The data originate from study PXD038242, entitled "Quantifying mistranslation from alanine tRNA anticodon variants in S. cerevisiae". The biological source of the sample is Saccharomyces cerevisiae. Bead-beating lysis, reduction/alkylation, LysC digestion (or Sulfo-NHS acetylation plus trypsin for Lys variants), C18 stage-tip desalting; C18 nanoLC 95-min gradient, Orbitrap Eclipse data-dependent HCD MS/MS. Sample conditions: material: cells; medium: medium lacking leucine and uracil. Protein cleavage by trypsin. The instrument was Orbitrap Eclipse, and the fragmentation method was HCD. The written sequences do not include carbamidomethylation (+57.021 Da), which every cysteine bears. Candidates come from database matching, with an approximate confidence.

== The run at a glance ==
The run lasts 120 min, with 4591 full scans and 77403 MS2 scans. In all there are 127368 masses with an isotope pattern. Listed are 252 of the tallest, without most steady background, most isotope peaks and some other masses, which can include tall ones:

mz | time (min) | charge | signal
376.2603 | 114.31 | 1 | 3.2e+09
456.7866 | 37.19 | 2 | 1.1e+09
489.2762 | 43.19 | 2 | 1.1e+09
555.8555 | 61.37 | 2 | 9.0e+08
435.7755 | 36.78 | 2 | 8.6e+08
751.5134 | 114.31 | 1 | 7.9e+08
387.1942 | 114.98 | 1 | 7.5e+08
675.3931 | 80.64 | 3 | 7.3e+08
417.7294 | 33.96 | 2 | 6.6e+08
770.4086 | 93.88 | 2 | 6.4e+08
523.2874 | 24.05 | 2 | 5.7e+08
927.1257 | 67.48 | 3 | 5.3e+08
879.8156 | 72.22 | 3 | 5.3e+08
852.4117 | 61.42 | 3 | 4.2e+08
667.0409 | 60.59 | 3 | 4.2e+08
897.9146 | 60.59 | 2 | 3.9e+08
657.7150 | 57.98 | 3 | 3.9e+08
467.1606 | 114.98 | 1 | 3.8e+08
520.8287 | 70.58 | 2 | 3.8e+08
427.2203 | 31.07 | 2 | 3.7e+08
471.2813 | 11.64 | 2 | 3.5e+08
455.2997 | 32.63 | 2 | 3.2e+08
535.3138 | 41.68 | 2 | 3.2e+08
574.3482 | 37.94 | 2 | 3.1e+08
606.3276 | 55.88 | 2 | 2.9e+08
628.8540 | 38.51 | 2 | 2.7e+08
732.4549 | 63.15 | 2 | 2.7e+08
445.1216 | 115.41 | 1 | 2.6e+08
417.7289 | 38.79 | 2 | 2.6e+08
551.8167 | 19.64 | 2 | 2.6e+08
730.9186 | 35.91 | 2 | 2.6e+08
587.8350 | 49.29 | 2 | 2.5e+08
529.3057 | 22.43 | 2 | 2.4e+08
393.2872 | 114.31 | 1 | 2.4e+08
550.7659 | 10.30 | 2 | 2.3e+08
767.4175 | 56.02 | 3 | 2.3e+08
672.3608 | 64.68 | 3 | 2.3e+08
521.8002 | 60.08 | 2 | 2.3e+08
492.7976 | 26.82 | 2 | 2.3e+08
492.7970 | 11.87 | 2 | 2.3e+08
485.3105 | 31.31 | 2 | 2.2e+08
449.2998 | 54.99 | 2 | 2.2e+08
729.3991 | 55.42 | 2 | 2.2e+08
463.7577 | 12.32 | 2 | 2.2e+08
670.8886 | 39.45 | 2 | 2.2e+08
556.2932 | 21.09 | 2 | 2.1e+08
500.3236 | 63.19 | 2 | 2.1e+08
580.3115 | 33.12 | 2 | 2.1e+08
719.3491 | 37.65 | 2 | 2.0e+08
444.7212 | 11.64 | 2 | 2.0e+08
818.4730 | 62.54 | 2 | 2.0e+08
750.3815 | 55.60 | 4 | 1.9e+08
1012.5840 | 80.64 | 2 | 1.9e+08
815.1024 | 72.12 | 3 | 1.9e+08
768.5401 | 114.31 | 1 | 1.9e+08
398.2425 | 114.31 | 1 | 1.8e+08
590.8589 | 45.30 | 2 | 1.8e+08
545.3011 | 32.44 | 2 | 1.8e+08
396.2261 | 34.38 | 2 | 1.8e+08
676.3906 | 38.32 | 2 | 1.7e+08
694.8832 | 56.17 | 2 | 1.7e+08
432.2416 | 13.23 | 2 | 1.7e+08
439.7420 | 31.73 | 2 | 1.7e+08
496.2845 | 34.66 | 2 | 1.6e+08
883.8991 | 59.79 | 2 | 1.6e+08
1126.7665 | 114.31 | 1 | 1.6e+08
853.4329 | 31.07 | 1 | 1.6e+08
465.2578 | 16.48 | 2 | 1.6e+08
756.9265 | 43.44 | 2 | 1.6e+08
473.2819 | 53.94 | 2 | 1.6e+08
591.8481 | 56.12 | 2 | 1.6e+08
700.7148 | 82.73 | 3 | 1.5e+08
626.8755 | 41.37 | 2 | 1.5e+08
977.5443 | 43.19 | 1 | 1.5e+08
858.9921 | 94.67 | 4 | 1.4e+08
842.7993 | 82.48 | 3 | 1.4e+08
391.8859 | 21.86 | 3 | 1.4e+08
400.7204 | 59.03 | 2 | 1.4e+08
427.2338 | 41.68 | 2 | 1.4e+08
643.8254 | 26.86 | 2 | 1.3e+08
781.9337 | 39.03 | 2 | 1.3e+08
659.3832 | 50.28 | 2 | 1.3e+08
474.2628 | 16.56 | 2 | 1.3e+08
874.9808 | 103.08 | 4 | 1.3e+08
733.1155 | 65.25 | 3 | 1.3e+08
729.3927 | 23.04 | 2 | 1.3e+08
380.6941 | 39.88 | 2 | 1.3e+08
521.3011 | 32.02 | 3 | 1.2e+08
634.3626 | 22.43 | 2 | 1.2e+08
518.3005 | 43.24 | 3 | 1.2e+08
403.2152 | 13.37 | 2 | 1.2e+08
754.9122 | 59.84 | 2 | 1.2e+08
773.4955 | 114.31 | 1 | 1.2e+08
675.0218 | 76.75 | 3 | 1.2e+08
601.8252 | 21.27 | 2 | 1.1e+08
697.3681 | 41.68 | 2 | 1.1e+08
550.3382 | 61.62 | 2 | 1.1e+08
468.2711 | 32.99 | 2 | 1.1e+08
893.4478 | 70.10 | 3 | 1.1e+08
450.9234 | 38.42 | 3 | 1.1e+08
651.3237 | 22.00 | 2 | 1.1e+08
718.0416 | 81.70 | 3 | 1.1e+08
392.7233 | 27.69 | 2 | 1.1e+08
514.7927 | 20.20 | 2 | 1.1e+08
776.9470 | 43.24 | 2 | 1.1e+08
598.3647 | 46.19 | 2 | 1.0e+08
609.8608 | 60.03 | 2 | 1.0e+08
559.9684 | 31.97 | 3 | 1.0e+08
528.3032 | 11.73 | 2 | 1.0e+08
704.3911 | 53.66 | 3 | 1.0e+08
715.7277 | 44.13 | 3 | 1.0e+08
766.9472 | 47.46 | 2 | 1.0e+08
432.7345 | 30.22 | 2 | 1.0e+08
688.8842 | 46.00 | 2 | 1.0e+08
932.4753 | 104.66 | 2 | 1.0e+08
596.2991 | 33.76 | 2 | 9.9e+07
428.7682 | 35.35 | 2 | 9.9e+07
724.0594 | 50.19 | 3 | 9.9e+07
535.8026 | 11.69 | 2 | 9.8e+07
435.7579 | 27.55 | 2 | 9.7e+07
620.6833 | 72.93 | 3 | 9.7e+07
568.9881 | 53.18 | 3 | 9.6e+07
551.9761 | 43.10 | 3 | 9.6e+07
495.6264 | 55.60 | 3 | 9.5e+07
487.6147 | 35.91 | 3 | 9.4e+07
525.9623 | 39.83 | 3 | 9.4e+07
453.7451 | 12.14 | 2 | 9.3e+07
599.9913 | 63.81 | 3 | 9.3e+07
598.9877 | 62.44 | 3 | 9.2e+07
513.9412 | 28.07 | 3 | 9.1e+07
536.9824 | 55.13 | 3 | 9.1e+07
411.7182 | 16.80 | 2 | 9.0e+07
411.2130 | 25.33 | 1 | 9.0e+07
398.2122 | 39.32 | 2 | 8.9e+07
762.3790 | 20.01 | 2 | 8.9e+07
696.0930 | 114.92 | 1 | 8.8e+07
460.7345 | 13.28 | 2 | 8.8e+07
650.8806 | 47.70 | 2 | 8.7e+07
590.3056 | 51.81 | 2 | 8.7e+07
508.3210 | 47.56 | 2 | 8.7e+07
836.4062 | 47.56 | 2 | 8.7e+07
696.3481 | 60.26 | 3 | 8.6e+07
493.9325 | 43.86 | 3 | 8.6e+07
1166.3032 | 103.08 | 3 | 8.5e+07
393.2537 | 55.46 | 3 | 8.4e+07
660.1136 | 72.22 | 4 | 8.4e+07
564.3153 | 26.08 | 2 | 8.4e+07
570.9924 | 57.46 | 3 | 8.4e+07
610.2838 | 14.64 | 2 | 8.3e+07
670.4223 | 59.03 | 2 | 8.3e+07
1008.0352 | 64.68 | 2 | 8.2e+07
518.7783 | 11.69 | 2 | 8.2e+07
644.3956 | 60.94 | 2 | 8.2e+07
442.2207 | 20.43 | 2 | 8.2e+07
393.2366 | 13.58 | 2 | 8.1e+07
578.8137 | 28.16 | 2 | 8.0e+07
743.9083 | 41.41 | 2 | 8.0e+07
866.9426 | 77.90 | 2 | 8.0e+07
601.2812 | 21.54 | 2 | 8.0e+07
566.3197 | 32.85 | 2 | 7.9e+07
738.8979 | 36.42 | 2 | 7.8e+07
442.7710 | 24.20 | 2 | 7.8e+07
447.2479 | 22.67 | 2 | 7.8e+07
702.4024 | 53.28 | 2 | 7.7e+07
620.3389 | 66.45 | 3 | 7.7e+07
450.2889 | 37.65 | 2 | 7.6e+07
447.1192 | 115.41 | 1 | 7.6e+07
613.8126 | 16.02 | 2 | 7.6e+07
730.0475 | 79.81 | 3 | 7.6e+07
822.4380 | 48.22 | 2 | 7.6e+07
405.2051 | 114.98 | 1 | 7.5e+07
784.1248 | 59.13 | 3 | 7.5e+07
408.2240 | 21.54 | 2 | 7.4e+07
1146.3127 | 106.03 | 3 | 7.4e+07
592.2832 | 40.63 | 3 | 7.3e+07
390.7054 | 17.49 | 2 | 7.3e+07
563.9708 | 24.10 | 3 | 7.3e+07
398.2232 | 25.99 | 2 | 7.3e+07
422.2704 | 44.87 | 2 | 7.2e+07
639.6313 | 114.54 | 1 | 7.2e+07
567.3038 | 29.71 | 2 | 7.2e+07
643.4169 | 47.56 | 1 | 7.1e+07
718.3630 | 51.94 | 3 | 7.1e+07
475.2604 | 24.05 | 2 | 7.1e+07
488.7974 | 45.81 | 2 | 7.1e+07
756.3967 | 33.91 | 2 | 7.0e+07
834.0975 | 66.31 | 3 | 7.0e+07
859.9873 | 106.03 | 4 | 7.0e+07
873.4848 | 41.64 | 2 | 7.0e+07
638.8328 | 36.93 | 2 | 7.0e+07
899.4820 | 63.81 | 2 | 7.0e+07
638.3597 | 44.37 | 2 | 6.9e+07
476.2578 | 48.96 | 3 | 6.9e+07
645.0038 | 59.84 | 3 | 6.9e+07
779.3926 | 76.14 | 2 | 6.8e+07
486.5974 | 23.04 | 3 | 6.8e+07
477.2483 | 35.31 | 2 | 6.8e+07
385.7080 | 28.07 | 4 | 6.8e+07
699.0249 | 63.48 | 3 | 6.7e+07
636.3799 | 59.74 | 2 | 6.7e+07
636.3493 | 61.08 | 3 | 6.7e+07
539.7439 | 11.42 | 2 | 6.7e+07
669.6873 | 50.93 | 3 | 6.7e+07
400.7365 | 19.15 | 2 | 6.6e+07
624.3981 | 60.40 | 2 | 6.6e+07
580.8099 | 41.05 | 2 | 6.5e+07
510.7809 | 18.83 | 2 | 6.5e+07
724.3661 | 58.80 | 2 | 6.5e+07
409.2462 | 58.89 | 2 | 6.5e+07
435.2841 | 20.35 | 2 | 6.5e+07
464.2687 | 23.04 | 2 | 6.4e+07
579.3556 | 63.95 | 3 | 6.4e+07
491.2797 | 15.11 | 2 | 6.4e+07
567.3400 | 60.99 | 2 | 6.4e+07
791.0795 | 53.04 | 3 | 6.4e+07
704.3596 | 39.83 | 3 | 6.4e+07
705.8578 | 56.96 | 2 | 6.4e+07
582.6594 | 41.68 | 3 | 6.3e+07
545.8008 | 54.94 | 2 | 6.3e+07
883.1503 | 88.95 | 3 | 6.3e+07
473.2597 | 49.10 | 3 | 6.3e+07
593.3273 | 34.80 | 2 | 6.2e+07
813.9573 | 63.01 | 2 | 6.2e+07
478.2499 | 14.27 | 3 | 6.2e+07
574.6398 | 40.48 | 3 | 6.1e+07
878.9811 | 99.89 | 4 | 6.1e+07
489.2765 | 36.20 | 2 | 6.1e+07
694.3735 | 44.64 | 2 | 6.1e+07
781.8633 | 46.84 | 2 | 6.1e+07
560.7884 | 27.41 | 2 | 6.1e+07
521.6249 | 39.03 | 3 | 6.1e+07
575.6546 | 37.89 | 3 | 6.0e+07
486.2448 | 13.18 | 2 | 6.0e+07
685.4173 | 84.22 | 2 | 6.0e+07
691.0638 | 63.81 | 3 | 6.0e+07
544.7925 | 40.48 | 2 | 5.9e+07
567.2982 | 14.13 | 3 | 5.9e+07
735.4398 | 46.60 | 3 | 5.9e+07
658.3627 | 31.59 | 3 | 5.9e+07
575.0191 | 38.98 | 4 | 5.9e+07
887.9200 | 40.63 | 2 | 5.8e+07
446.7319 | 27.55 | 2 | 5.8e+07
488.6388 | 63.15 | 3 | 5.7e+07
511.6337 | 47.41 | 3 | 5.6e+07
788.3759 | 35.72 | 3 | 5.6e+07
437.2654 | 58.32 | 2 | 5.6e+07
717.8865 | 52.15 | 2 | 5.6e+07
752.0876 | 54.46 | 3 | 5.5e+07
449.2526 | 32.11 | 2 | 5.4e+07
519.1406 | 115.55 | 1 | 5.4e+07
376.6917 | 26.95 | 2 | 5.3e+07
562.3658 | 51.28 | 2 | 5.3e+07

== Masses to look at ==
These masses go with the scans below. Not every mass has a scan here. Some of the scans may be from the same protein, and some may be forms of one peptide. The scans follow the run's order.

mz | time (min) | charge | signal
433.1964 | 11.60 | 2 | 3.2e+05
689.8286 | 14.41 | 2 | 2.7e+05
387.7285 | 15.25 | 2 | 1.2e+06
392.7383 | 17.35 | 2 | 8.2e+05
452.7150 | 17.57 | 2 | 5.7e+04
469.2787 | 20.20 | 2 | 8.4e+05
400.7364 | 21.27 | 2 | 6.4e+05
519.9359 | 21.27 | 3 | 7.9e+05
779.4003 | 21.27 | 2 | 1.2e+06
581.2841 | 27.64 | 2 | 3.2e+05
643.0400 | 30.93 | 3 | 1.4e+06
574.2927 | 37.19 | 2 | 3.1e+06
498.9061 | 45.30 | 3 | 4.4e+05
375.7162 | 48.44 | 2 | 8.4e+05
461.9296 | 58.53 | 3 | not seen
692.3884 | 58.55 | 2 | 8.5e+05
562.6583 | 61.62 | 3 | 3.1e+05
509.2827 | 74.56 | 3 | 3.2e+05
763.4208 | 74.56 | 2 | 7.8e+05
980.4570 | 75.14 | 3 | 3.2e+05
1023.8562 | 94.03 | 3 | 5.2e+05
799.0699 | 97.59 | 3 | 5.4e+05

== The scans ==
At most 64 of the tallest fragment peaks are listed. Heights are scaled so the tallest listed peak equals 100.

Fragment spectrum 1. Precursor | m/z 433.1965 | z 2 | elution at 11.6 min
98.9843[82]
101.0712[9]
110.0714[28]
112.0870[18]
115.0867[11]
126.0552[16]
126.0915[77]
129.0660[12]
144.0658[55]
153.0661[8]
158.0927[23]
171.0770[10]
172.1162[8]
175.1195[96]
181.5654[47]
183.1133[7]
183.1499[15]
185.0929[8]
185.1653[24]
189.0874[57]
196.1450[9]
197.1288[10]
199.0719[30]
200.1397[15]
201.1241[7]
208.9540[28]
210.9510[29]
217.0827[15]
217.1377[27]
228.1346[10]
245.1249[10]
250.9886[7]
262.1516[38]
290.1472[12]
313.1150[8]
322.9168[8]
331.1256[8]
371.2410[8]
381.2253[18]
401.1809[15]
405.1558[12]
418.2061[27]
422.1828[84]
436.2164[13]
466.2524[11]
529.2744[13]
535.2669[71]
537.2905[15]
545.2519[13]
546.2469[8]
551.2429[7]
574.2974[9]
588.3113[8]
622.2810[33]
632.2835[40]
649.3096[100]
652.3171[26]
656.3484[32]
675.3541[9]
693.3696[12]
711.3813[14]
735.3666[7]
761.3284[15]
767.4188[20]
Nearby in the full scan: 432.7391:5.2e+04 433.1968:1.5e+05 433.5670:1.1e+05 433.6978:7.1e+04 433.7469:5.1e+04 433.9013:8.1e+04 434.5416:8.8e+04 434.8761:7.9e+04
Fragment matches: imm R-17 at 112.09, y1-17 at 158.09, y1 at 175.12, a2 at 189.09, b2-18 at 199.07, b2 at 217.08, y2-17 at 245.12, y2 at 262.15, b3-18 at 313.12, b3 at 331.13, y3-17 at 405.16, y3 at 422.18, y4 at 535.27, y5-17 at 632.28, y5 at 649.31
Plausible peptides:
1. DTNLCSR (very high, 99%)
From: Chromatin structure-remodeling complex protein RSC8 (RSC8, P43609)

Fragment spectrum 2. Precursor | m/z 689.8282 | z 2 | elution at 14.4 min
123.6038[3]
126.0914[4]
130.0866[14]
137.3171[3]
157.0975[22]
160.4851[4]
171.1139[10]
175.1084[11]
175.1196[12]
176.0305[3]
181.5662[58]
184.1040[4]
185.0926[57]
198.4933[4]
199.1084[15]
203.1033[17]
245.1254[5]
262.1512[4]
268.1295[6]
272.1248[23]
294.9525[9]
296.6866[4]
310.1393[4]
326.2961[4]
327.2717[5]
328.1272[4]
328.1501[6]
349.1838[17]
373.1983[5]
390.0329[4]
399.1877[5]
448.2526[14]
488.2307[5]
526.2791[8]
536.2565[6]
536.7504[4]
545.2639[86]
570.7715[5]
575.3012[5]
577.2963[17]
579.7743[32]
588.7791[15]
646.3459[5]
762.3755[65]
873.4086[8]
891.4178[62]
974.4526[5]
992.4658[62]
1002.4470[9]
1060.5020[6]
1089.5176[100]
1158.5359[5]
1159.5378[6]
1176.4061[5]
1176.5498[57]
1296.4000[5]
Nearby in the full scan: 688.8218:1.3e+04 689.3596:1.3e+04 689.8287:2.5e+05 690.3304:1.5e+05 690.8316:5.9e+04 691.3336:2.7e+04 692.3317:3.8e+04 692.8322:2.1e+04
Fragment matches: PT-28 internal at 171.11, a2 at 175.11, y1 at 175.12, b2-18 at 185.09, PT internal at 199.11, b2 at 203.10, y2-17 at 245.13, y2 at 262.15, b3-18 at 272.12, PTE-18 internal at 310.14, PTE internal at 328.15, y3 at 349.18, PTEA internal at 399.19, y4 at 448.25, b5 at 488.23, y10-18^2 at 536.26, y10-17^2 at 536.75, y10^2 at 545.26, y5 at 577.30, y11-18^2 at 579.77, y11^2 at 588.78, y7 at 762.38, y8-18 at 873.41, y8 at 891.42, y9-18 at 974.45, y9 at 992.47, y10 at 1089.52, y11-18 at 1158.54, y11-18 M+1 at 1159.54, y11 at 1176.55
Plausible peptides:
1. TTSPTEANEVSSR (very high, 99%)
From: Kinesin-like protein KIP3 (KIP3, P53086)

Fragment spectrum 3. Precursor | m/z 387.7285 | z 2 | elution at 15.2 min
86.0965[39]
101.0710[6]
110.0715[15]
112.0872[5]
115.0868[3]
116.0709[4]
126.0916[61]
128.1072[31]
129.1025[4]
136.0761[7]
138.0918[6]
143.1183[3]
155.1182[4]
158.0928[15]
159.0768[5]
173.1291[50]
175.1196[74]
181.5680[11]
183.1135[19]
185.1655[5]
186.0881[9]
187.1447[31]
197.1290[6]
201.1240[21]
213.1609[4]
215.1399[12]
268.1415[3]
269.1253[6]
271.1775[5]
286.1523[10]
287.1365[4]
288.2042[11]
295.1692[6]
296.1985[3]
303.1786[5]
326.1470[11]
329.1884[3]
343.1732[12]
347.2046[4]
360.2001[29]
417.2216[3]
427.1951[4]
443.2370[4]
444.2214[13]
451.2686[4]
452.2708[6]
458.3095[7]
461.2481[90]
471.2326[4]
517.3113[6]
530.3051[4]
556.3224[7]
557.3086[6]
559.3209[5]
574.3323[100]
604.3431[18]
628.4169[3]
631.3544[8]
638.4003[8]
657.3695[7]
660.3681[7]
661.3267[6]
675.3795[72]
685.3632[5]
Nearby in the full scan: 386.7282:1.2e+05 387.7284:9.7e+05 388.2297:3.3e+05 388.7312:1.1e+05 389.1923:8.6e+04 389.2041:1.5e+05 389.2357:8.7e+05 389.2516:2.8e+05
Fragment matches: imm L/I at 86.10, imm Q at 101.07, imm R-17 at 112.09, y1-17 at 158.09, TG internal at 159.08, a2 at 173.13, y1 at 175.12, b2-18 at 183.11, GQ internal at 186.09, TL-28 internal at 187.14, TL-18 internal at 197.13, b2 at 201.12, TL internal at 215.14, TGQ-18 internal at 269.13, y2-17 at 286.15, TGQ internal at 287.14, b3-18 at 296.20, y2 at 303.18, y6-18^2 at 329.19, y3-17 at 343.17, y3 at 360.20, y4-18 at 443.24, y4-17 at 444.22, y4 at 461.25, y5-18 at 556.32, y5-17 at 557.31, y5 at 574.33, y6-18 at 657.37, y6 at 675.38
Plausible peptides:
1. VTLTGQR (high, 95%)
From: Nucleolar protein NET1 (NET1, P47035)

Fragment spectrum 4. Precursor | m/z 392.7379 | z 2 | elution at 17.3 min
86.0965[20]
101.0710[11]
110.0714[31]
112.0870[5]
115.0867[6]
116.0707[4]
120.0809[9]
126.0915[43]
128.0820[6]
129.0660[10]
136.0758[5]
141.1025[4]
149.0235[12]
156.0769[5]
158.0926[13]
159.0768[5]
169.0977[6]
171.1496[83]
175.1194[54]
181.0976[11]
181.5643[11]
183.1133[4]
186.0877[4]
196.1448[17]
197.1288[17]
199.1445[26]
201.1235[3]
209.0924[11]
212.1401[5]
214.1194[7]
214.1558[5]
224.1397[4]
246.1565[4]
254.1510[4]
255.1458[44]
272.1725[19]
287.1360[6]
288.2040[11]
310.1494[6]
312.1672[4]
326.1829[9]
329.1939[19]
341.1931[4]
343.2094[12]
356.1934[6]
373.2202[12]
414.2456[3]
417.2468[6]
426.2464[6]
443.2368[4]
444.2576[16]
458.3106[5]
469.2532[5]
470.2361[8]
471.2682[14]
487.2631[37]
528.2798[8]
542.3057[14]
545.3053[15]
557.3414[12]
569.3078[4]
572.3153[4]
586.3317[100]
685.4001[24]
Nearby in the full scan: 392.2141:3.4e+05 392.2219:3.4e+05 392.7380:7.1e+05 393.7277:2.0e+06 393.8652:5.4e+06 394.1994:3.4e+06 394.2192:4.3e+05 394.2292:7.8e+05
Fragment matches: imm R-17 at 112.09, y1-17 at 158.09, a2 at 171.15, y1 at 175.12, b2 at 199.14, VN internal at 214.12, y2-17 at 255.15, y2 at 272.17, y3-17 at 356.19, y3 at 373.22, y4-18 at 469.25, y4-17 at 470.24, y4 at 487.26, y5-17 at 569.31, y5 at 586.33, y6 at 685.40
Plausible peptides:
1. VVVNTPR (very high, 99%)
From: Nucleolar protein NET1 (NET1, P47035)

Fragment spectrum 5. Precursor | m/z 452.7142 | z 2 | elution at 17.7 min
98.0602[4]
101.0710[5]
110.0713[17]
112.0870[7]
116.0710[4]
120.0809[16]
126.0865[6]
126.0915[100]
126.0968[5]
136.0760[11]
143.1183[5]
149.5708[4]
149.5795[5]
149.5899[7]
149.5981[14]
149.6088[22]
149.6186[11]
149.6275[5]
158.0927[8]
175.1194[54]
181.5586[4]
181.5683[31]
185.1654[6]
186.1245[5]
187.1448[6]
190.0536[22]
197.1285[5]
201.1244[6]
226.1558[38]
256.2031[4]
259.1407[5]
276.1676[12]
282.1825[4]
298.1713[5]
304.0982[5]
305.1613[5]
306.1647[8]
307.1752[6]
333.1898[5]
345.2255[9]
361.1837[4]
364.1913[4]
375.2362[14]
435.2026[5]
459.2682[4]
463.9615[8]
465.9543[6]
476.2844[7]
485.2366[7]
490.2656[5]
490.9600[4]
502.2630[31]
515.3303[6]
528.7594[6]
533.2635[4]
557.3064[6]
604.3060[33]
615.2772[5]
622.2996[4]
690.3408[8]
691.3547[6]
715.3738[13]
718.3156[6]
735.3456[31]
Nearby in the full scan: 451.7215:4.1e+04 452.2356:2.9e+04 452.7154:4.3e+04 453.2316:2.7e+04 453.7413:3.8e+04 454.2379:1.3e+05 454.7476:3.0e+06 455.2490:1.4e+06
Fragment matches: imm R-17 at 112.09, y1-17 at 158.09, y1 at 175.12, b1 at 190.05, y2-17 at 259.14, y2 at 276.17, b2 at 304.10, y4-17 at 485.24, y4 at 502.26, y6 at 715.37
Plausible peptides:
1. [Acetyl]-M[Oxidation]NVPETR (moderate, 80%)
2. another sequence or form (very low, 20%)
From: Kinesin-like protein KIP3 (KIP3, P53086), if the peptide is right

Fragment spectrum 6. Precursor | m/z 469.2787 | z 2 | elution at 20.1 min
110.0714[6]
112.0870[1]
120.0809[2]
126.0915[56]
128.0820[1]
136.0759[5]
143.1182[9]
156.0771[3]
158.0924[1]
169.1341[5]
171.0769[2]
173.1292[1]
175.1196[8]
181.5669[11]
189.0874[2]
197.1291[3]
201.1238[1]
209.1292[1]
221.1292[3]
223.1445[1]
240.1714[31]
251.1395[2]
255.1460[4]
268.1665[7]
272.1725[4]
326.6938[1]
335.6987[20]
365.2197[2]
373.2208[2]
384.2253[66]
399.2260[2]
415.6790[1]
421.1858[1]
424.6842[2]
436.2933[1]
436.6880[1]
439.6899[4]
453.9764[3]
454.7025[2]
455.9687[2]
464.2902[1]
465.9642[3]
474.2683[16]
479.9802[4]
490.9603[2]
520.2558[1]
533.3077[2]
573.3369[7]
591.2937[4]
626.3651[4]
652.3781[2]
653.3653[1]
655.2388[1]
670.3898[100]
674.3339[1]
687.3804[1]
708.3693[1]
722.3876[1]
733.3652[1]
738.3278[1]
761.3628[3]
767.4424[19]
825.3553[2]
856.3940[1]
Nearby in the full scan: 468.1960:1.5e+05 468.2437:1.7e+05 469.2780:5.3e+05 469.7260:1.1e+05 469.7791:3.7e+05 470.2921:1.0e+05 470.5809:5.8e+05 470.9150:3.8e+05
Fragment matches: imm R-17 at 112.09, imm K(ac)-17 at 126.09, a1 at 143.12, y1-17 at 158.09, PV-28 internal at 169.13, VT-28 internal at 173.13, y1 at 175.12, PV internal at 197.13, VT internal at 201.12, a2 at 240.17, b2-17 at 251.14, y2-17 at 255.15, b2 at 268.17, y2 at 272.17, y6-18^2 at 326.69, y6^2 at 335.70, b3 at 365.22, y3 at 373.22, y7^2 at 384.23, PVTT internal at 399.23, a4 at 436.29, b4 at 464.29, y4 at 474.27, y5 at 573.34, y6-18 at 652.38, y6-17 at 653.37, y6 at 670.39, y7 at 767.44
Plausible peptides:
1. K[Acetyl]PPVTTPR (very high, 99%)
From: Nucleolar protein NET1 (NET1, P47035)

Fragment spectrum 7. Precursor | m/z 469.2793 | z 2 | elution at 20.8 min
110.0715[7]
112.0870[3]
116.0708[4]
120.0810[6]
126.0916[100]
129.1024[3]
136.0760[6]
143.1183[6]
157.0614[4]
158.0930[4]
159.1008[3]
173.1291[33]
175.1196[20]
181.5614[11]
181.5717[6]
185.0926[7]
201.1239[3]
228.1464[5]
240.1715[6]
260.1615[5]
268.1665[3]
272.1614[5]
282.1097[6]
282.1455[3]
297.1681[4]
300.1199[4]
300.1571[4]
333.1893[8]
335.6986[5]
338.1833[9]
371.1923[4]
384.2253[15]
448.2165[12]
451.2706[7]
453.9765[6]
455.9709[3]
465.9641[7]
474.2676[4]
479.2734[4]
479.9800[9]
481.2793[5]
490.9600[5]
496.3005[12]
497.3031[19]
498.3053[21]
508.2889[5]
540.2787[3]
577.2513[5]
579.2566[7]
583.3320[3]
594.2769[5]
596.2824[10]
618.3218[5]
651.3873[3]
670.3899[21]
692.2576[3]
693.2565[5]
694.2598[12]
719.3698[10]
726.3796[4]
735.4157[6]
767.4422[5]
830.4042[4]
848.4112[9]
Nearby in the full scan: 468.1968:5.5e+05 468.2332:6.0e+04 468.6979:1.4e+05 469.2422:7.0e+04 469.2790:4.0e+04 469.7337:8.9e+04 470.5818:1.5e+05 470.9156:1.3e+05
The same precursor as scan 6. Recurring here: scan 6's b2, y1, y4, y6, y6^2, y7 and y7^2.
Fragment matches: imm R-17 at 112.09, imm K(ac)-17 at 126.09, a1 at 143.12, y1-17 at 158.09, y1 at 175.12, a2 at 240.17, b2 at 268.17, y6^2 at 335.70, y7^2 at 384.23, y4 at 474.27, y6 at 670.39, y7 at 767.44
Plausible peptides:
1. K[Acetyl]PPVTTPR (high, 95%)
From: Nucleolar protein NET1 (NET1, P47035)

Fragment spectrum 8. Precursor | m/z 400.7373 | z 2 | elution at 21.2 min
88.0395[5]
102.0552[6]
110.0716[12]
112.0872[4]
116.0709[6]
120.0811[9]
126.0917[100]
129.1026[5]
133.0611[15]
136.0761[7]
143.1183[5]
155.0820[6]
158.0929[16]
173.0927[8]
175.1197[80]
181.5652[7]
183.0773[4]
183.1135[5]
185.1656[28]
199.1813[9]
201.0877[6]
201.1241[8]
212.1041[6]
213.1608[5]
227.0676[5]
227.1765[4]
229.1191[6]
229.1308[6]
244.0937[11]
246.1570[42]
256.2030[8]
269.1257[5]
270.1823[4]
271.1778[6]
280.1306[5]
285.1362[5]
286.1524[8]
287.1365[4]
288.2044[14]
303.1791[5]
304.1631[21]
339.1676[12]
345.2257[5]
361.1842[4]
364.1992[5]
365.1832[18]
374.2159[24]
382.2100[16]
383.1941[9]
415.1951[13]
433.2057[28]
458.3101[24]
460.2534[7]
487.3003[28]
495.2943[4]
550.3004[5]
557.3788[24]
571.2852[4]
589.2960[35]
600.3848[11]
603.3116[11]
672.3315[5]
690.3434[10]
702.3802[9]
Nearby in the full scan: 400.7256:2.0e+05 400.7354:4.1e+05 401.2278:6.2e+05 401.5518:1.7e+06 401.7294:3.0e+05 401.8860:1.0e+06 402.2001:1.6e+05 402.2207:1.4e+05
Fragment matches: a1 at 102.06, imm R-17 at 112.09, y1-17 at 158.09, a2 at 173.09, y1 at 175.12, b2-18 at 183.08, b2 at 201.09, y2-17 at 286.15, y2 at 303.18, y3 at 374.22, y4 at 487.30, y5 at 600.38
Plausible peptides:
1. EAILAQR (high, 90%)
From: Ribosomal RNA-processing protein 14 (RRP14, P36080)

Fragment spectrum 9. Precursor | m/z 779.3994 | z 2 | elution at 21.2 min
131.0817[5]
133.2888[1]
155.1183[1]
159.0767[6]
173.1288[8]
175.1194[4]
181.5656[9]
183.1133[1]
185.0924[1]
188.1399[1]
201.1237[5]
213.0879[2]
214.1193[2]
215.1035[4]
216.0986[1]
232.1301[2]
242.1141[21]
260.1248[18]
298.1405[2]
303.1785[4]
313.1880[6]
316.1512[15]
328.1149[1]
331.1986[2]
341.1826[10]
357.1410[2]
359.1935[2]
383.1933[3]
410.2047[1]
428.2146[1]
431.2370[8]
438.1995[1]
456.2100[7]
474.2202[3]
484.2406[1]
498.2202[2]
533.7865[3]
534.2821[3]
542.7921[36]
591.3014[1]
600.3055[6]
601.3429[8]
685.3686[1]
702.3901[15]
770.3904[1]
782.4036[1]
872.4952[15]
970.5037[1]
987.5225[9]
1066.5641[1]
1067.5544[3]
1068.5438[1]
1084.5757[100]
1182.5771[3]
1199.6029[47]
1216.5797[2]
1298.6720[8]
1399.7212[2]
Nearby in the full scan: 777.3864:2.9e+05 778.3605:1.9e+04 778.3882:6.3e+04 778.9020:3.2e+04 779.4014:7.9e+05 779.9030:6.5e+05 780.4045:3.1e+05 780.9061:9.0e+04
Fragment matches: a2 at 131.08, b2 at 159.08, TV-28 internal at 173.13, y1 at 175.12, TV-18 internal at 183.11, DP-28 internal at 185.09, TV internal at 201.12, DP internal at 213.09, VD internal at 215.10, a3 at 232.13, b3-18 at 242.11, b3 at 260.12, TVD-18 internal at 298.14, y2 at 303.18, TVD internal at 316.15, DPD internal at 328.11, a4 at 331.20, b4-18 at 341.18, b4 at 359.19, PDK[Acetyl] internal at 383.19, y3 at 431.24, b5-18 at 456.21, b5 at 474.22, PDK[Acetyl]T internal at 484.24, DPDK[Acetyl] internal at 498.22, y8-18^2 at 533.79, y8-17^2 at 534.28, y8^2 at 542.79, y9-18^2 at 591.30, y9^2 at 600.31, y4 at 601.34, y5-17 at 685.37, y5 at 702.39, prec-18^2 at 770.39, PDK[Acetyl]TK[Acetyl]Q internal at 782.40, y6 at 872.50, y7-17 at 970.50, y7 at 987.52, y8-18 at 1066.56, y8-17 at 1067.55, y8 at 1084.58, y9-17 at 1182.58, y9 at 1199.60, y10 at 1298.67, y11 at 1399.72
Plausible peptides:
1. SATVDPDK[Acetyl]TK[Acetyl]QQR (high, 90%)
From: Nucleolar protein NET1 (NET1, P47035)

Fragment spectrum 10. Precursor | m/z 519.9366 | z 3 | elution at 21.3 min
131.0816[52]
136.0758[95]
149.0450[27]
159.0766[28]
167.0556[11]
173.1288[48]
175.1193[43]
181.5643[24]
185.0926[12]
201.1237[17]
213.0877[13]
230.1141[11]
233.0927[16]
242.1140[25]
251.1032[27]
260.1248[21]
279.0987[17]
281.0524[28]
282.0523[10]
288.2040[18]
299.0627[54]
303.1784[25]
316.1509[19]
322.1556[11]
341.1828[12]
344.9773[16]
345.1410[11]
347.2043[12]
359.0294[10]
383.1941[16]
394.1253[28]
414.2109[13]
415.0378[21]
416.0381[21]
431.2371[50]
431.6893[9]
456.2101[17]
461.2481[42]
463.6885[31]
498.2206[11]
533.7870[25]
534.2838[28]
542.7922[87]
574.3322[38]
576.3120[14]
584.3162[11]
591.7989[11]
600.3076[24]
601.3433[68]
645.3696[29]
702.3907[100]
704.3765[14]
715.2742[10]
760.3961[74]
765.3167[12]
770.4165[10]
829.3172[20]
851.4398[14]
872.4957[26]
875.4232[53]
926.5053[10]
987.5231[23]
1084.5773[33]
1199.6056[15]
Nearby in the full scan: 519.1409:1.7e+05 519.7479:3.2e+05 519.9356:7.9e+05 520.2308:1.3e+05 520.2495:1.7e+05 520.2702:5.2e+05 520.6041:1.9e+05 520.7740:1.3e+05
Same neutral mass as scan 9, in a different charge state and at about the same time. The peaks in common include scan 9's y4, y5, y6, y7, y8, y8^2, y9 and y9^2.
Fragment matches: a2 at 131.08, b2 at 159.08, TV-28 internal at 173.13, y1 at 175.12, DP-28 internal at 185.09, TV internal at 201.12, DP internal at 213.09, b3-18 at 242.11, b3 at 260.12, y2 at 303.18, TVD internal at 316.15, b4-18 at 341.18, PDK[Acetyl] internal at 383.19, y3-17 at 414.21, y3 at 431.24, b5-18 at 456.21, DPDK[Acetyl] internal at 498.22, y8-18^2 at 533.79, y8-17^2 at 534.28, y8^2 at 542.79, y4-17 at 584.32, y9^2 at 600.31, y4 at 601.34, y5 at 702.39, y6 at 872.50, y7 at 987.52, y8 at 1084.58, y9 at 1199.61
Plausible peptides:
1. SATVDPDK[Acetyl]TK[Acetyl]QQR (high, 90%)
From: Nucleolar protein NET1 (NET1, P47035)

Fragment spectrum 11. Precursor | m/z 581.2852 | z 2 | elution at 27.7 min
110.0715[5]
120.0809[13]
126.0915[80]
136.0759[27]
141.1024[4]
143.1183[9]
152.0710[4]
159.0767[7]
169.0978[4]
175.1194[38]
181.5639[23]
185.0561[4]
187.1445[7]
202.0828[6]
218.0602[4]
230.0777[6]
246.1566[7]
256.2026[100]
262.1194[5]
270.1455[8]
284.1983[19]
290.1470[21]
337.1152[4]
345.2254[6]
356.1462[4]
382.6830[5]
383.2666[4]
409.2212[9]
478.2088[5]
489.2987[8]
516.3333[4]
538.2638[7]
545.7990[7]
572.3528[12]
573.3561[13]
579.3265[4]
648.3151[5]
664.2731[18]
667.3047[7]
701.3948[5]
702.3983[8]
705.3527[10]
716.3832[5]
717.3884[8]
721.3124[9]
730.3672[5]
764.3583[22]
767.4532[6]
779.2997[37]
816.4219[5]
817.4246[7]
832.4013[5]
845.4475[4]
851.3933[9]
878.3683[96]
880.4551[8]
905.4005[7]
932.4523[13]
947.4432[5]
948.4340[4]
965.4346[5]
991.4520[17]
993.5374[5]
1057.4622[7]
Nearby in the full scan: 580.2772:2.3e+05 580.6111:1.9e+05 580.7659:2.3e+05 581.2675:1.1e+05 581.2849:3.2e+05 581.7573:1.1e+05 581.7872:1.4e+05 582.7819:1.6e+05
Fragment matches: imm K(ac)-17 at 126.09, a1 at 143.12, y1 at 175.12, a2 at 256.20, b2 at 284.20, y2 at 290.15, b3 at 383.27, y5 at 664.27, y6 at 779.30, y7 at 878.37, y8 at 991.45
Plausible peptides:
1. K[Acetyl]IVDCVDDR (very high, 99%)
From: Kinesin-like protein KIP3 (KIP3, P53086)
Probably mixed in: NDDDEGGLGIR/2 at m/z 580.77, with b2 at 230.08, y3 at 345.23, y6 at 572.35, y7 at 701.39, y8 at 816.42

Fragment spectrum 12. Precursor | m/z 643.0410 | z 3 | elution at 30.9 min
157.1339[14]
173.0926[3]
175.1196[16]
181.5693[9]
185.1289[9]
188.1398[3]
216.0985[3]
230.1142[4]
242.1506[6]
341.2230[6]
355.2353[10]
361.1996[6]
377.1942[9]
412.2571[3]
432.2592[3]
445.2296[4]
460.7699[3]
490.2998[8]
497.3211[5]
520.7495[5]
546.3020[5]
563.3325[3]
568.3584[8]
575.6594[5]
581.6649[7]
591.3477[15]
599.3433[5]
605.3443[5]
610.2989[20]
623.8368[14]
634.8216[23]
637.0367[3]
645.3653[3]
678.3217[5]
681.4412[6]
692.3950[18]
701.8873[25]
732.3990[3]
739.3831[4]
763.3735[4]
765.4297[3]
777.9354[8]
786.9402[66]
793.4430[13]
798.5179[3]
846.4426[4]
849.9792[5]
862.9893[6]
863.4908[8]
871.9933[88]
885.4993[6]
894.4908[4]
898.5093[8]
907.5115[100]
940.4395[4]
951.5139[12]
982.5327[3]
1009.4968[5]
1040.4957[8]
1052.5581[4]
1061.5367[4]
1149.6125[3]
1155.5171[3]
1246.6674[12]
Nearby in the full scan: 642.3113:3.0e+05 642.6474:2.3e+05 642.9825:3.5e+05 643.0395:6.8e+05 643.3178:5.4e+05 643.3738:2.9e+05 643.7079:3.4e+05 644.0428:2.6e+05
Fragment matches: a2 at 157.13, y1 at 175.12, b2 at 185.13, AK[Acetyl] internal at 242.15, b5^2 at 341.22, b3 at 355.24, AK[Acetyl]K[Acetyl] internal at 412.26, y4 at 490.30, K[Acetyl]K[Acetyl]R internal at 497.32, AK[Acetyl]K[Acetyl]R internal at 568.36, y15^3 at 581.66, y5 at 591.35, y16^3 at 605.34, y12^2 at 623.84, prec-18^3 at 637.04, b5 at 681.44, y6 at 692.40, y13^2 at 701.89, y14-18^2 at 777.94, y14^2 at 786.94, y7 at 793.44, y15-18^2 at 862.99, y15-18^2 M+1 at 863.49, y15^2 at 871.99, y8 at 894.49, y16-18^2 at 898.51, y16^2 at 907.51, y9 at 951.51, y10 at 1052.56, y11 at 1149.61, y12 at 1246.67
Plausible peptides:
1. IAK[Acetyl]K[Acetyl]RPPTGTTTTTTIR (high, 90%)
From: Nucleolar protein NET1 (NET1, P47035)

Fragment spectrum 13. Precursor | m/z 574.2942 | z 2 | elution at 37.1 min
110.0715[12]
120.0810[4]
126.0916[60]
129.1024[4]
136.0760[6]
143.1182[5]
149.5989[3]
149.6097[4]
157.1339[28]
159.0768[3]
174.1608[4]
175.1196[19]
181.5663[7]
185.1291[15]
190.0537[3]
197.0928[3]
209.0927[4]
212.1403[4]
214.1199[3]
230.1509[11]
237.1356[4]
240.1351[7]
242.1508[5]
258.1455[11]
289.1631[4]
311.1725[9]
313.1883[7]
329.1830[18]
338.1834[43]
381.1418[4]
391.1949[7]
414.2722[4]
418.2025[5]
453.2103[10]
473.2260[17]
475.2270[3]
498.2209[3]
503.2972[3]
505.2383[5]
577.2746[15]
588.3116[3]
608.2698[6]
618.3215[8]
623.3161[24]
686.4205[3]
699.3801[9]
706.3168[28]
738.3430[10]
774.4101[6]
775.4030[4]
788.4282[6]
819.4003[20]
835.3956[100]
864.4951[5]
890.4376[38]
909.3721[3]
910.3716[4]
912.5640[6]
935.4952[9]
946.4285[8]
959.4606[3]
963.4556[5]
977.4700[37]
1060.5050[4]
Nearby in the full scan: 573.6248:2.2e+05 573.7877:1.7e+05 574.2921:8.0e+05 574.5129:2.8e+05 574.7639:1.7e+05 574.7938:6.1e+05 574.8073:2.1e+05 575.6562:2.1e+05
Fragment matches: imm K(ac)-17 at 126.09, a1 at 143.12, y1 at 175.12, a2 at 230.15, b2-18 at 240.14, b2 at 258.15, b3-18 at 311.17, b3 at 329.18, y3 at 391.19, y4 at 577.27, y5 at 706.32, y6 at 819.40, y7 at 890.44, y8-18 at 959.46, y8 at 977.47
Plausible peptides:
1. K[Acetyl]SAIEWSER (very high, 99%)
From: Ribosomal RNA-processing protein 14 (RRP14, P36080)

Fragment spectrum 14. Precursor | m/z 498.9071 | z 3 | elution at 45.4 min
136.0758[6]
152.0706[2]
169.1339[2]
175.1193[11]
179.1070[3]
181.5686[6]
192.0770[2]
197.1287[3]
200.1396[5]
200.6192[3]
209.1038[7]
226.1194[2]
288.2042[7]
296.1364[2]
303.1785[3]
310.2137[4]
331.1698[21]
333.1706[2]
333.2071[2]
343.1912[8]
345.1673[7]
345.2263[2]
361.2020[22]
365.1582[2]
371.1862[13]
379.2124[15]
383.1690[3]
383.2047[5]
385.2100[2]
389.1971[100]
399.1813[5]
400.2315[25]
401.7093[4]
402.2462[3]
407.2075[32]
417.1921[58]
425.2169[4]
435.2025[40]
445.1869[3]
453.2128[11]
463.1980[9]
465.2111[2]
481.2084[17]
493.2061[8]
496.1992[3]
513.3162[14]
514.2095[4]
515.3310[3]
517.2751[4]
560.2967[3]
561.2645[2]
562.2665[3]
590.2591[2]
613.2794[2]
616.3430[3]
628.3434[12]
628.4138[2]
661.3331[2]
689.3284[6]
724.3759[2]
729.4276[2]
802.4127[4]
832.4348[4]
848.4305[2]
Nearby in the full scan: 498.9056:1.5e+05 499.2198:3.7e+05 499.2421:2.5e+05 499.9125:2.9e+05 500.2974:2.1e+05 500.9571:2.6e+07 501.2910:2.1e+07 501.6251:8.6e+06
Fragment matches: none made
Plausible peptides: unknown

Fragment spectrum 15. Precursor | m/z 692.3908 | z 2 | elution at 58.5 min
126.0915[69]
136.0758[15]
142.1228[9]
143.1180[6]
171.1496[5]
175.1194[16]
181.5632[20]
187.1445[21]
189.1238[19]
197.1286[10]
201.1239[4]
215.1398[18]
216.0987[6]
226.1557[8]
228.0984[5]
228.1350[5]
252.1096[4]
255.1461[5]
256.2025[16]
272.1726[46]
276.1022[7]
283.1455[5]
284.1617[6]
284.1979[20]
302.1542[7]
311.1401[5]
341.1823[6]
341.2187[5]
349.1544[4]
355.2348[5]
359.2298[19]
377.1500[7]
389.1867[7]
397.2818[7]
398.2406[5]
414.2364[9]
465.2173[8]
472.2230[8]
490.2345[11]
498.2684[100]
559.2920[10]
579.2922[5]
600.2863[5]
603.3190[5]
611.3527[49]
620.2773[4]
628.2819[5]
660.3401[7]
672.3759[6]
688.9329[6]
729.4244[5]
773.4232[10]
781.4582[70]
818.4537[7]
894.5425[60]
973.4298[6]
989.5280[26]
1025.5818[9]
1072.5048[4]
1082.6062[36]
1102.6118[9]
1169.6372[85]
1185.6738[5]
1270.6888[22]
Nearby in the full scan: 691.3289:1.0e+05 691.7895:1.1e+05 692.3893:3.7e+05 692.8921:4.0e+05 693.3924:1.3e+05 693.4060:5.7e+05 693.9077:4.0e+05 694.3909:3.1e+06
Fragment matches: imm K(ac)-17 at 126.09, imm K(ac) at 143.12, y1 at 175.12, a2 at 187.14, b2-18 at 197.13, b2 at 215.14, y2-17 at 255.15, LK[Acetyl]-28 internal at 256.20, y2 at 272.17, SGM internal at 276.10, b3-18 at 284.16, LK[Acetyl] internal at 284.20, GML internal at 302.15, b4-18 at 341.18, TSGM internal at 377.15, SGML internal at 389.19, LK[Acetyl]I internal at 397.28, b5-18 at 472.22, b5 at 490.23, y4 at 498.27, b6 at 603.32, y5 at 611.35, b7 at 773.42, y6 at 781.46, y7 at 894.54, y8 at 1025.58, y9 at 1082.61, y10 at 1169.64, y11 at 1270.69
Plausible peptides:
1. ITSGMLK[Acetyl]IPEPR (very high, 99%)
From: Nucleolar protein NET1 (NET1, P47035)

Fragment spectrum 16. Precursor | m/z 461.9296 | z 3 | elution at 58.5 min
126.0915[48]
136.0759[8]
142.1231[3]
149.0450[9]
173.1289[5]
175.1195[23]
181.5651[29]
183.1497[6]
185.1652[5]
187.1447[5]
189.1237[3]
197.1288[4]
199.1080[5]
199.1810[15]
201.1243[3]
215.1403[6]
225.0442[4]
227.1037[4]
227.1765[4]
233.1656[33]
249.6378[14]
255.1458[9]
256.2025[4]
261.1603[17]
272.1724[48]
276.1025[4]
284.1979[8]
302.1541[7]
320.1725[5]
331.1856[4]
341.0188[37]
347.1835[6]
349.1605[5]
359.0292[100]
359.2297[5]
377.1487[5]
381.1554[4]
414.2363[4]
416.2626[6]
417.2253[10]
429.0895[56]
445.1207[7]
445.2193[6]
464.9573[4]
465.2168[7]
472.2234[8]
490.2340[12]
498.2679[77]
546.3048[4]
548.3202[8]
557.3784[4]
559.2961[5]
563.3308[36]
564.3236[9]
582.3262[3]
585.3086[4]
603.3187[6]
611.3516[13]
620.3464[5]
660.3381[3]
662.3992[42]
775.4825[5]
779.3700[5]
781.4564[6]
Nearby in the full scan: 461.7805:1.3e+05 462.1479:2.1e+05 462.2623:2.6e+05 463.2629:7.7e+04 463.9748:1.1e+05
The same neutral mass as scan 15, in a different charge state and at about the same time. Recurring here: scan 15's b2, b5, b6, y1, y2, y4, y5 and y6.
Fragment matches: imm K(ac)-17 at 126.09, y1 at 175.12, a2 at 187.14, b2-18 at 197.13, b2 at 215.14, y4^2 at 249.64, y2-17 at 255.15, y2 at 272.17, SGM internal at 276.10, GML internal at 302.15, TSGM internal at 377.15, b5-18 at 472.22, b5 at 490.23, y4 at 498.27, b6-18 at 585.31, b6 at 603.32, y5 at 611.35, y6 at 781.46
Plausible peptides:
1. ITSGMLK[Acetyl]IPEPR (very high, 99%)
From: Nucleolar protein NET1 (NET1, P47035)

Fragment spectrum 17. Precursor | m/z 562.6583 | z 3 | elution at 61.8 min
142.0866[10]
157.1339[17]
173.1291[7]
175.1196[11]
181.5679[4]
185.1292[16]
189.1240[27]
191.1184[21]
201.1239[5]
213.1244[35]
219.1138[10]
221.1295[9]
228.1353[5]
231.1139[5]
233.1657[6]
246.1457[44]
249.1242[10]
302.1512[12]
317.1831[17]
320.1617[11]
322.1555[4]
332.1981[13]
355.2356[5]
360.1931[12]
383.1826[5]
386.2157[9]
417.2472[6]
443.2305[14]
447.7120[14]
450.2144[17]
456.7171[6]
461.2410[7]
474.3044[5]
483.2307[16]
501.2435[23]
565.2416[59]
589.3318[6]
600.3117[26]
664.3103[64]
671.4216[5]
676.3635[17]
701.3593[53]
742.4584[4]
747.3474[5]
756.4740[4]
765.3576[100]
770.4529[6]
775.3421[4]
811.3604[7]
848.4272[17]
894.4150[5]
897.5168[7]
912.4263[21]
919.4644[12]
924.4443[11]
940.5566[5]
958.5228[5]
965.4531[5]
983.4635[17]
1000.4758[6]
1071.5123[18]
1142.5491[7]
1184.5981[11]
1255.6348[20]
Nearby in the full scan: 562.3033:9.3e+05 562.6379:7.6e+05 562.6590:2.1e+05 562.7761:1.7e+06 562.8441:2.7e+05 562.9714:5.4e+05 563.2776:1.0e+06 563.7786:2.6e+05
Fragment matches: y1 at 175.12, y4 at 474.30, y5 at 589.33, y6 at 676.36, b8 at 897.52
Plausible peptides:
1. K[Acetyl]VRPSLSSLSDLVSR (high, 90%)
From: Nucleolar protein NET1 (NET1, P47035)

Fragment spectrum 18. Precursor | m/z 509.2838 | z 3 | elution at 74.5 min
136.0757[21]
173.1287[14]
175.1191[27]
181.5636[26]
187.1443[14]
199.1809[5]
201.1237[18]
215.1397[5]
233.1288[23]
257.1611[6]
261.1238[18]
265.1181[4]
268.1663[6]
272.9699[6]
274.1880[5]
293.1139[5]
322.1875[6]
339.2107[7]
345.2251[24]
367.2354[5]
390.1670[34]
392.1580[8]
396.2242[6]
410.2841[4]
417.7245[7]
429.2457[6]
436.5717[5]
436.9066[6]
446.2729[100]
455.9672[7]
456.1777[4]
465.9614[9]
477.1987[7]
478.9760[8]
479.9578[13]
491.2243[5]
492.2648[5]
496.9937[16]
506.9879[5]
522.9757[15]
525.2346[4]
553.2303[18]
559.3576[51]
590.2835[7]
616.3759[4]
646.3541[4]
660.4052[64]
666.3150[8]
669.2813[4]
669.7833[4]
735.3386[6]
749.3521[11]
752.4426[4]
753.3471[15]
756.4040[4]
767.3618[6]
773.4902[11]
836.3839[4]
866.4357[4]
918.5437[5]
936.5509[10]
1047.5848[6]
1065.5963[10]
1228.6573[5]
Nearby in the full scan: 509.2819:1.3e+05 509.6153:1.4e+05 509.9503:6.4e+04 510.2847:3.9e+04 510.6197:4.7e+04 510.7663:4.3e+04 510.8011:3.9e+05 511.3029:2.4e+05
Fragment matches: imm Y at 136.08, a2 at 173.13, y1 at 175.12, LT-28 internal at 187.14, b2 at 201.12, LT internal at 215.14, PY-28 internal at 233.13, y2-17 at 257.16, PY internal at 261.12, YE-28 internal at 265.12, y2 at 274.19, YE internal at 293.11, y3 at 345.23, PYE internal at 390.17, y4-17 at 429.25, y4 at 446.27, YEY internal at 456.18, SPYE internal at 477.20, PYEY internal at 553.23, y5 at 559.36, b5 at 590.28, y6 at 660.41, PYEYL internal at 666.32, b6-18 at 735.34, b6 at 753.35, PYEYLT internal at 767.36, y7 at 773.49, b7 at 866.44, y8-18 at 918.54, y8 at 936.55, y9-18 at 1047.58, y9 at 1065.60, y10 at 1228.66
Plausible peptides:
1. LSPYEYLTITAVR (very high, 99%)
From: Chromatin structure-remodeling complex protein RSC8 (RSC8, P43609)

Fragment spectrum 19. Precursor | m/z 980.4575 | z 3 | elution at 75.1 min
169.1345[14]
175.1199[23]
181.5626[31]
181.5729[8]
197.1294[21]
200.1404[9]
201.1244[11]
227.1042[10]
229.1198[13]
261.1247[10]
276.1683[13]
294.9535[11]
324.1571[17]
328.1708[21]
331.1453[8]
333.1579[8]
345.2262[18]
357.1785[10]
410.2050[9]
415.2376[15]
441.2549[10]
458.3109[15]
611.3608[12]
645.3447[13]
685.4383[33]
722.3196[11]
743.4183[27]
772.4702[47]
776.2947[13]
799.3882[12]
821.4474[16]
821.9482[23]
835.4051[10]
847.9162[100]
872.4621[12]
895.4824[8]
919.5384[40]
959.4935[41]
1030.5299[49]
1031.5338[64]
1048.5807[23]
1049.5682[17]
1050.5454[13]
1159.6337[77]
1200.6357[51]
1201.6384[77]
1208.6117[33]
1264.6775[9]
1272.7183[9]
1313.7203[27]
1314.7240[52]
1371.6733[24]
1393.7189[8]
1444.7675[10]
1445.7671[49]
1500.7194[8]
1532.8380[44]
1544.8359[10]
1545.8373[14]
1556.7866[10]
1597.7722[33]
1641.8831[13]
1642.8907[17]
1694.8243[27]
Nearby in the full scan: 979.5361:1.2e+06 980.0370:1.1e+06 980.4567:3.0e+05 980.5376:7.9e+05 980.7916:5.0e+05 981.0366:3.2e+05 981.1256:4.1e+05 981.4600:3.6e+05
Fragment matches: y1 at 175.12, a2 at 201.12, b2 at 229.12, PPE internal at 324.16, CGI internal at 331.15, y2 at 345.23, y3 at 458.31, y5 at 685.44, b6 at 722.32, y6 at 772.47, PPEYCE internal at 776.29, y12^2 at 799.39, b7 at 835.41, y13^2 at 847.92, y7 at 919.54, y8 at 1048.58, y9 at 1208.61, y10 at 1371.67, y11 at 1500.72, y12 at 1597.77, y13 at 1694.82
Plausible peptides:
1. EVIYCGICSYPPEYCEFSGK[Acetyl]LK[Acetyl]R (high, 90%)
From: Translation machinery-associated protein 22 (TMA22, P47089)

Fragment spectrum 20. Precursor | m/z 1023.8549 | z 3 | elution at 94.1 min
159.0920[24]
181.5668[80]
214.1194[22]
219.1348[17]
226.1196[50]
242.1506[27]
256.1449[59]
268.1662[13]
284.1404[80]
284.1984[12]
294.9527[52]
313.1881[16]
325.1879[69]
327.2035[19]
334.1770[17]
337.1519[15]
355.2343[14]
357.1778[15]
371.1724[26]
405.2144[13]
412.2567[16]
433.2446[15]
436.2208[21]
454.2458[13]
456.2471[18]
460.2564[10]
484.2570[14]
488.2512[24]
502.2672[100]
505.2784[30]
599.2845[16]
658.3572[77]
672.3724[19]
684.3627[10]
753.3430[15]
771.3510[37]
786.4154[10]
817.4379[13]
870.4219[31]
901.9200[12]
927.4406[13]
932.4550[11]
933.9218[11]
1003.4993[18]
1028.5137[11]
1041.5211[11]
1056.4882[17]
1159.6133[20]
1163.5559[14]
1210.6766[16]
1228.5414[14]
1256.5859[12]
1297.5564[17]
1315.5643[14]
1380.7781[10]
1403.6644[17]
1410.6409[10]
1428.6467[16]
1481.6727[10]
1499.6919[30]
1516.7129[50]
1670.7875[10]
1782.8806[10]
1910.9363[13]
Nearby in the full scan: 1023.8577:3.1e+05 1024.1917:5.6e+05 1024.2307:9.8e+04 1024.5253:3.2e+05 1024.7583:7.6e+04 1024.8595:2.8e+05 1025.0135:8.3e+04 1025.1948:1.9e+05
Fragment matches: imm W at 159.09, y2 at 219.13, PQV internal at 325.19, b3 at 327.20, IAK[Acetyl] internal at 355.23, GK[Acetyl]E internal at 357.18, PWS internal at 371.17, y3 at 405.21, K[Acetyl]LQ internal at 412.26, VYK[Acetyl] internal at 433.24, K[Acetyl]PW internal at 454.25, b4 at 456.25, y4-18 at 484.26, PQVY internal at 488.25, y4 at 502.27, PQVYK[Acetyl] internal at 658.36, y5 at 672.37, b7-18 at 753.34, b7 at 771.35, b8 at 870.42, b9 at 927.44, b10 at 1056.49, y9 at 1159.61, b12 at 1228.54, b13-18 at 1297.56, b13 at 1315.56, b14-18 at 1410.64, b14 at 1428.65, b15-18 at 1481.67, b15 at 1499.69, b17 at 1782.88, b18 at 1910.94
Plausible peptides:
1. VGK[Acetyl]EGEEVGEGDSIAK[Acetyl]LQPQVYK[Acetyl]PWSL (moderate, 80%)
2. another sequence or form (very low, 20%)
From: Chromatin structure-remodeling complex protein RSC8 (RSC8, P43609), if the peptide is right

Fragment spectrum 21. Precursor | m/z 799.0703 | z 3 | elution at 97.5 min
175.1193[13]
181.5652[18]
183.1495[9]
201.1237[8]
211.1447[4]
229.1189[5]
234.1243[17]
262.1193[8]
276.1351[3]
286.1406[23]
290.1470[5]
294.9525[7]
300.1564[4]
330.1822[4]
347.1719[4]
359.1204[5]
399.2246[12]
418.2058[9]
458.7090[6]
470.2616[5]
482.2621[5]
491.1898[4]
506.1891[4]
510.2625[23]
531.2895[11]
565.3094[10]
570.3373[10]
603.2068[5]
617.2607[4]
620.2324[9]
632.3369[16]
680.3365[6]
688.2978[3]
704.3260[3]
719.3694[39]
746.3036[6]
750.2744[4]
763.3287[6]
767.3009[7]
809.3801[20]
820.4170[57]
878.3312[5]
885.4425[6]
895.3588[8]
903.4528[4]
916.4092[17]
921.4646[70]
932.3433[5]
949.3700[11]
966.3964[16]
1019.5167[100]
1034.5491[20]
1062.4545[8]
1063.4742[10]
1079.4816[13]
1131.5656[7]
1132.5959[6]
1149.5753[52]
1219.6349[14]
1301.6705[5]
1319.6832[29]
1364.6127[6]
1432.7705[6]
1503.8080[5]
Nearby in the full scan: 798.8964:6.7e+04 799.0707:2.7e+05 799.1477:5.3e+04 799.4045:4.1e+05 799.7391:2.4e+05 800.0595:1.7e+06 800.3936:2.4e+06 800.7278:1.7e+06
Fragment matches: y1 at 175.12, a2 at 201.12, b2 at 229.12, EDN internal at 359.12, b7^2 at 458.71, y8^2 at 510.26, y4 at 565.31, b5 at 617.26, y5 at 680.34, b6 at 746.30, y6 at 809.38, b7 at 916.41, y8 at 1019.52, b8 at 1063.47, y9 at 1132.60, y10 at 1219.63
Plausible peptides:
1. VEDCIEK[Acetyl]FLSLPIEDNYIR (very high, 99%)
From: Chromatin structure-remodeling complex protein RSC8 (RSC8, P43609)

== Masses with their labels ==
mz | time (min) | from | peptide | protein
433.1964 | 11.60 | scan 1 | DTNLCSR | RSC8
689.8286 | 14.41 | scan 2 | TTSPTEANEVSSR | KIP3
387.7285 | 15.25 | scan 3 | VTLTGQR | NET1
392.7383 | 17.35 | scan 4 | VVVNTPR | NET1
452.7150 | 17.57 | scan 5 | [Acetyl]-M[Oxidation]NVPETR (uncertain) | KIP3, if the peptide is right
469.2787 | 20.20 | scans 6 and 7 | K[Acetyl]PPVTTPR | NET1
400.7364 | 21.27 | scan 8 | EAILAQR | RRP14
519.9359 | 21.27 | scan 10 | SATVDPDK[Acetyl]TK[Acetyl]QQR | NET1
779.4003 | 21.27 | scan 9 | SATVDPDK[Acetyl]TK[Acetyl]QQR | NET1
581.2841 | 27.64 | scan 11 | K[Acetyl]IVDCVDDR | KIP3
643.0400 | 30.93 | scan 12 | IAK[Acetyl]K[Acetyl]RPPTGTTTTTTIR | NET1
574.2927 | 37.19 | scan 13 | K[Acetyl]SAIEWSER | RRP14
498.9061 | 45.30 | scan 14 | unknown | -
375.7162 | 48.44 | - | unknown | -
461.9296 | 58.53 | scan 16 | ITSGMLK[Acetyl]IPEPR | NET1
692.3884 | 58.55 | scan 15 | ITSGMLK[Acetyl]IPEPR | NET1
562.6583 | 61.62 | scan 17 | K[Acetyl]VRPSLSSLSDLVSR | NET1
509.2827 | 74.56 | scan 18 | LSPYEYLTITAVR | RSC8
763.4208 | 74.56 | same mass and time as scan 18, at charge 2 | LSPYEYLTITAVR | RSC8
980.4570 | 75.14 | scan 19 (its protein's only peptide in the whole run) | EVIYCGICSYPPEYCEFSGK[Acetyl]LK[Acetyl]R | TMA22 (rests on one peptide)
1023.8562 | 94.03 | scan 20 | VGK[Acetyl]EGEEVGEGDSIAK[Acetyl]LQPQVYK[Acetyl]PWSL (uncertain) | RSC8, if the peptide is right
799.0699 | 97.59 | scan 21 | VEDCIEK[Acetyl]FLSLPIEDNYIR | RSC8

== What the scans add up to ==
- Scans 1, 18 and 21: 3 peptides of Chromatin structure-remodeling complex protein RSC8 (RSC8, P43609). These scans cover residues 131-143, 279-285 and 347-365 of its 557 residues. Scan 20 may belong here too.
- Scans 2 and 11: 2 peptides of Kinesin-like protein KIP3 (KIP3, P53086). These scans cover residues 88-96 and 297-309 of its 805 residues. Scan 5 may belong here too.
- Scans 3, 4, 6, 7, 9, 10, 12, 15, 16 and 17: 7 peptides of Nucleolar protein NET1 (NET1, P47035). These scans cover residues 185-201, 280-292, 308-314, 352-371, 1013-1019 and 1078-1092 of its 1189 residues.
- Scans 8 and 13: 2 peptides of Ribosomal RNA-processing protein 14 (RRP14, P36080). These scans cover residues 199-205 and 360-368 of its 434 residues.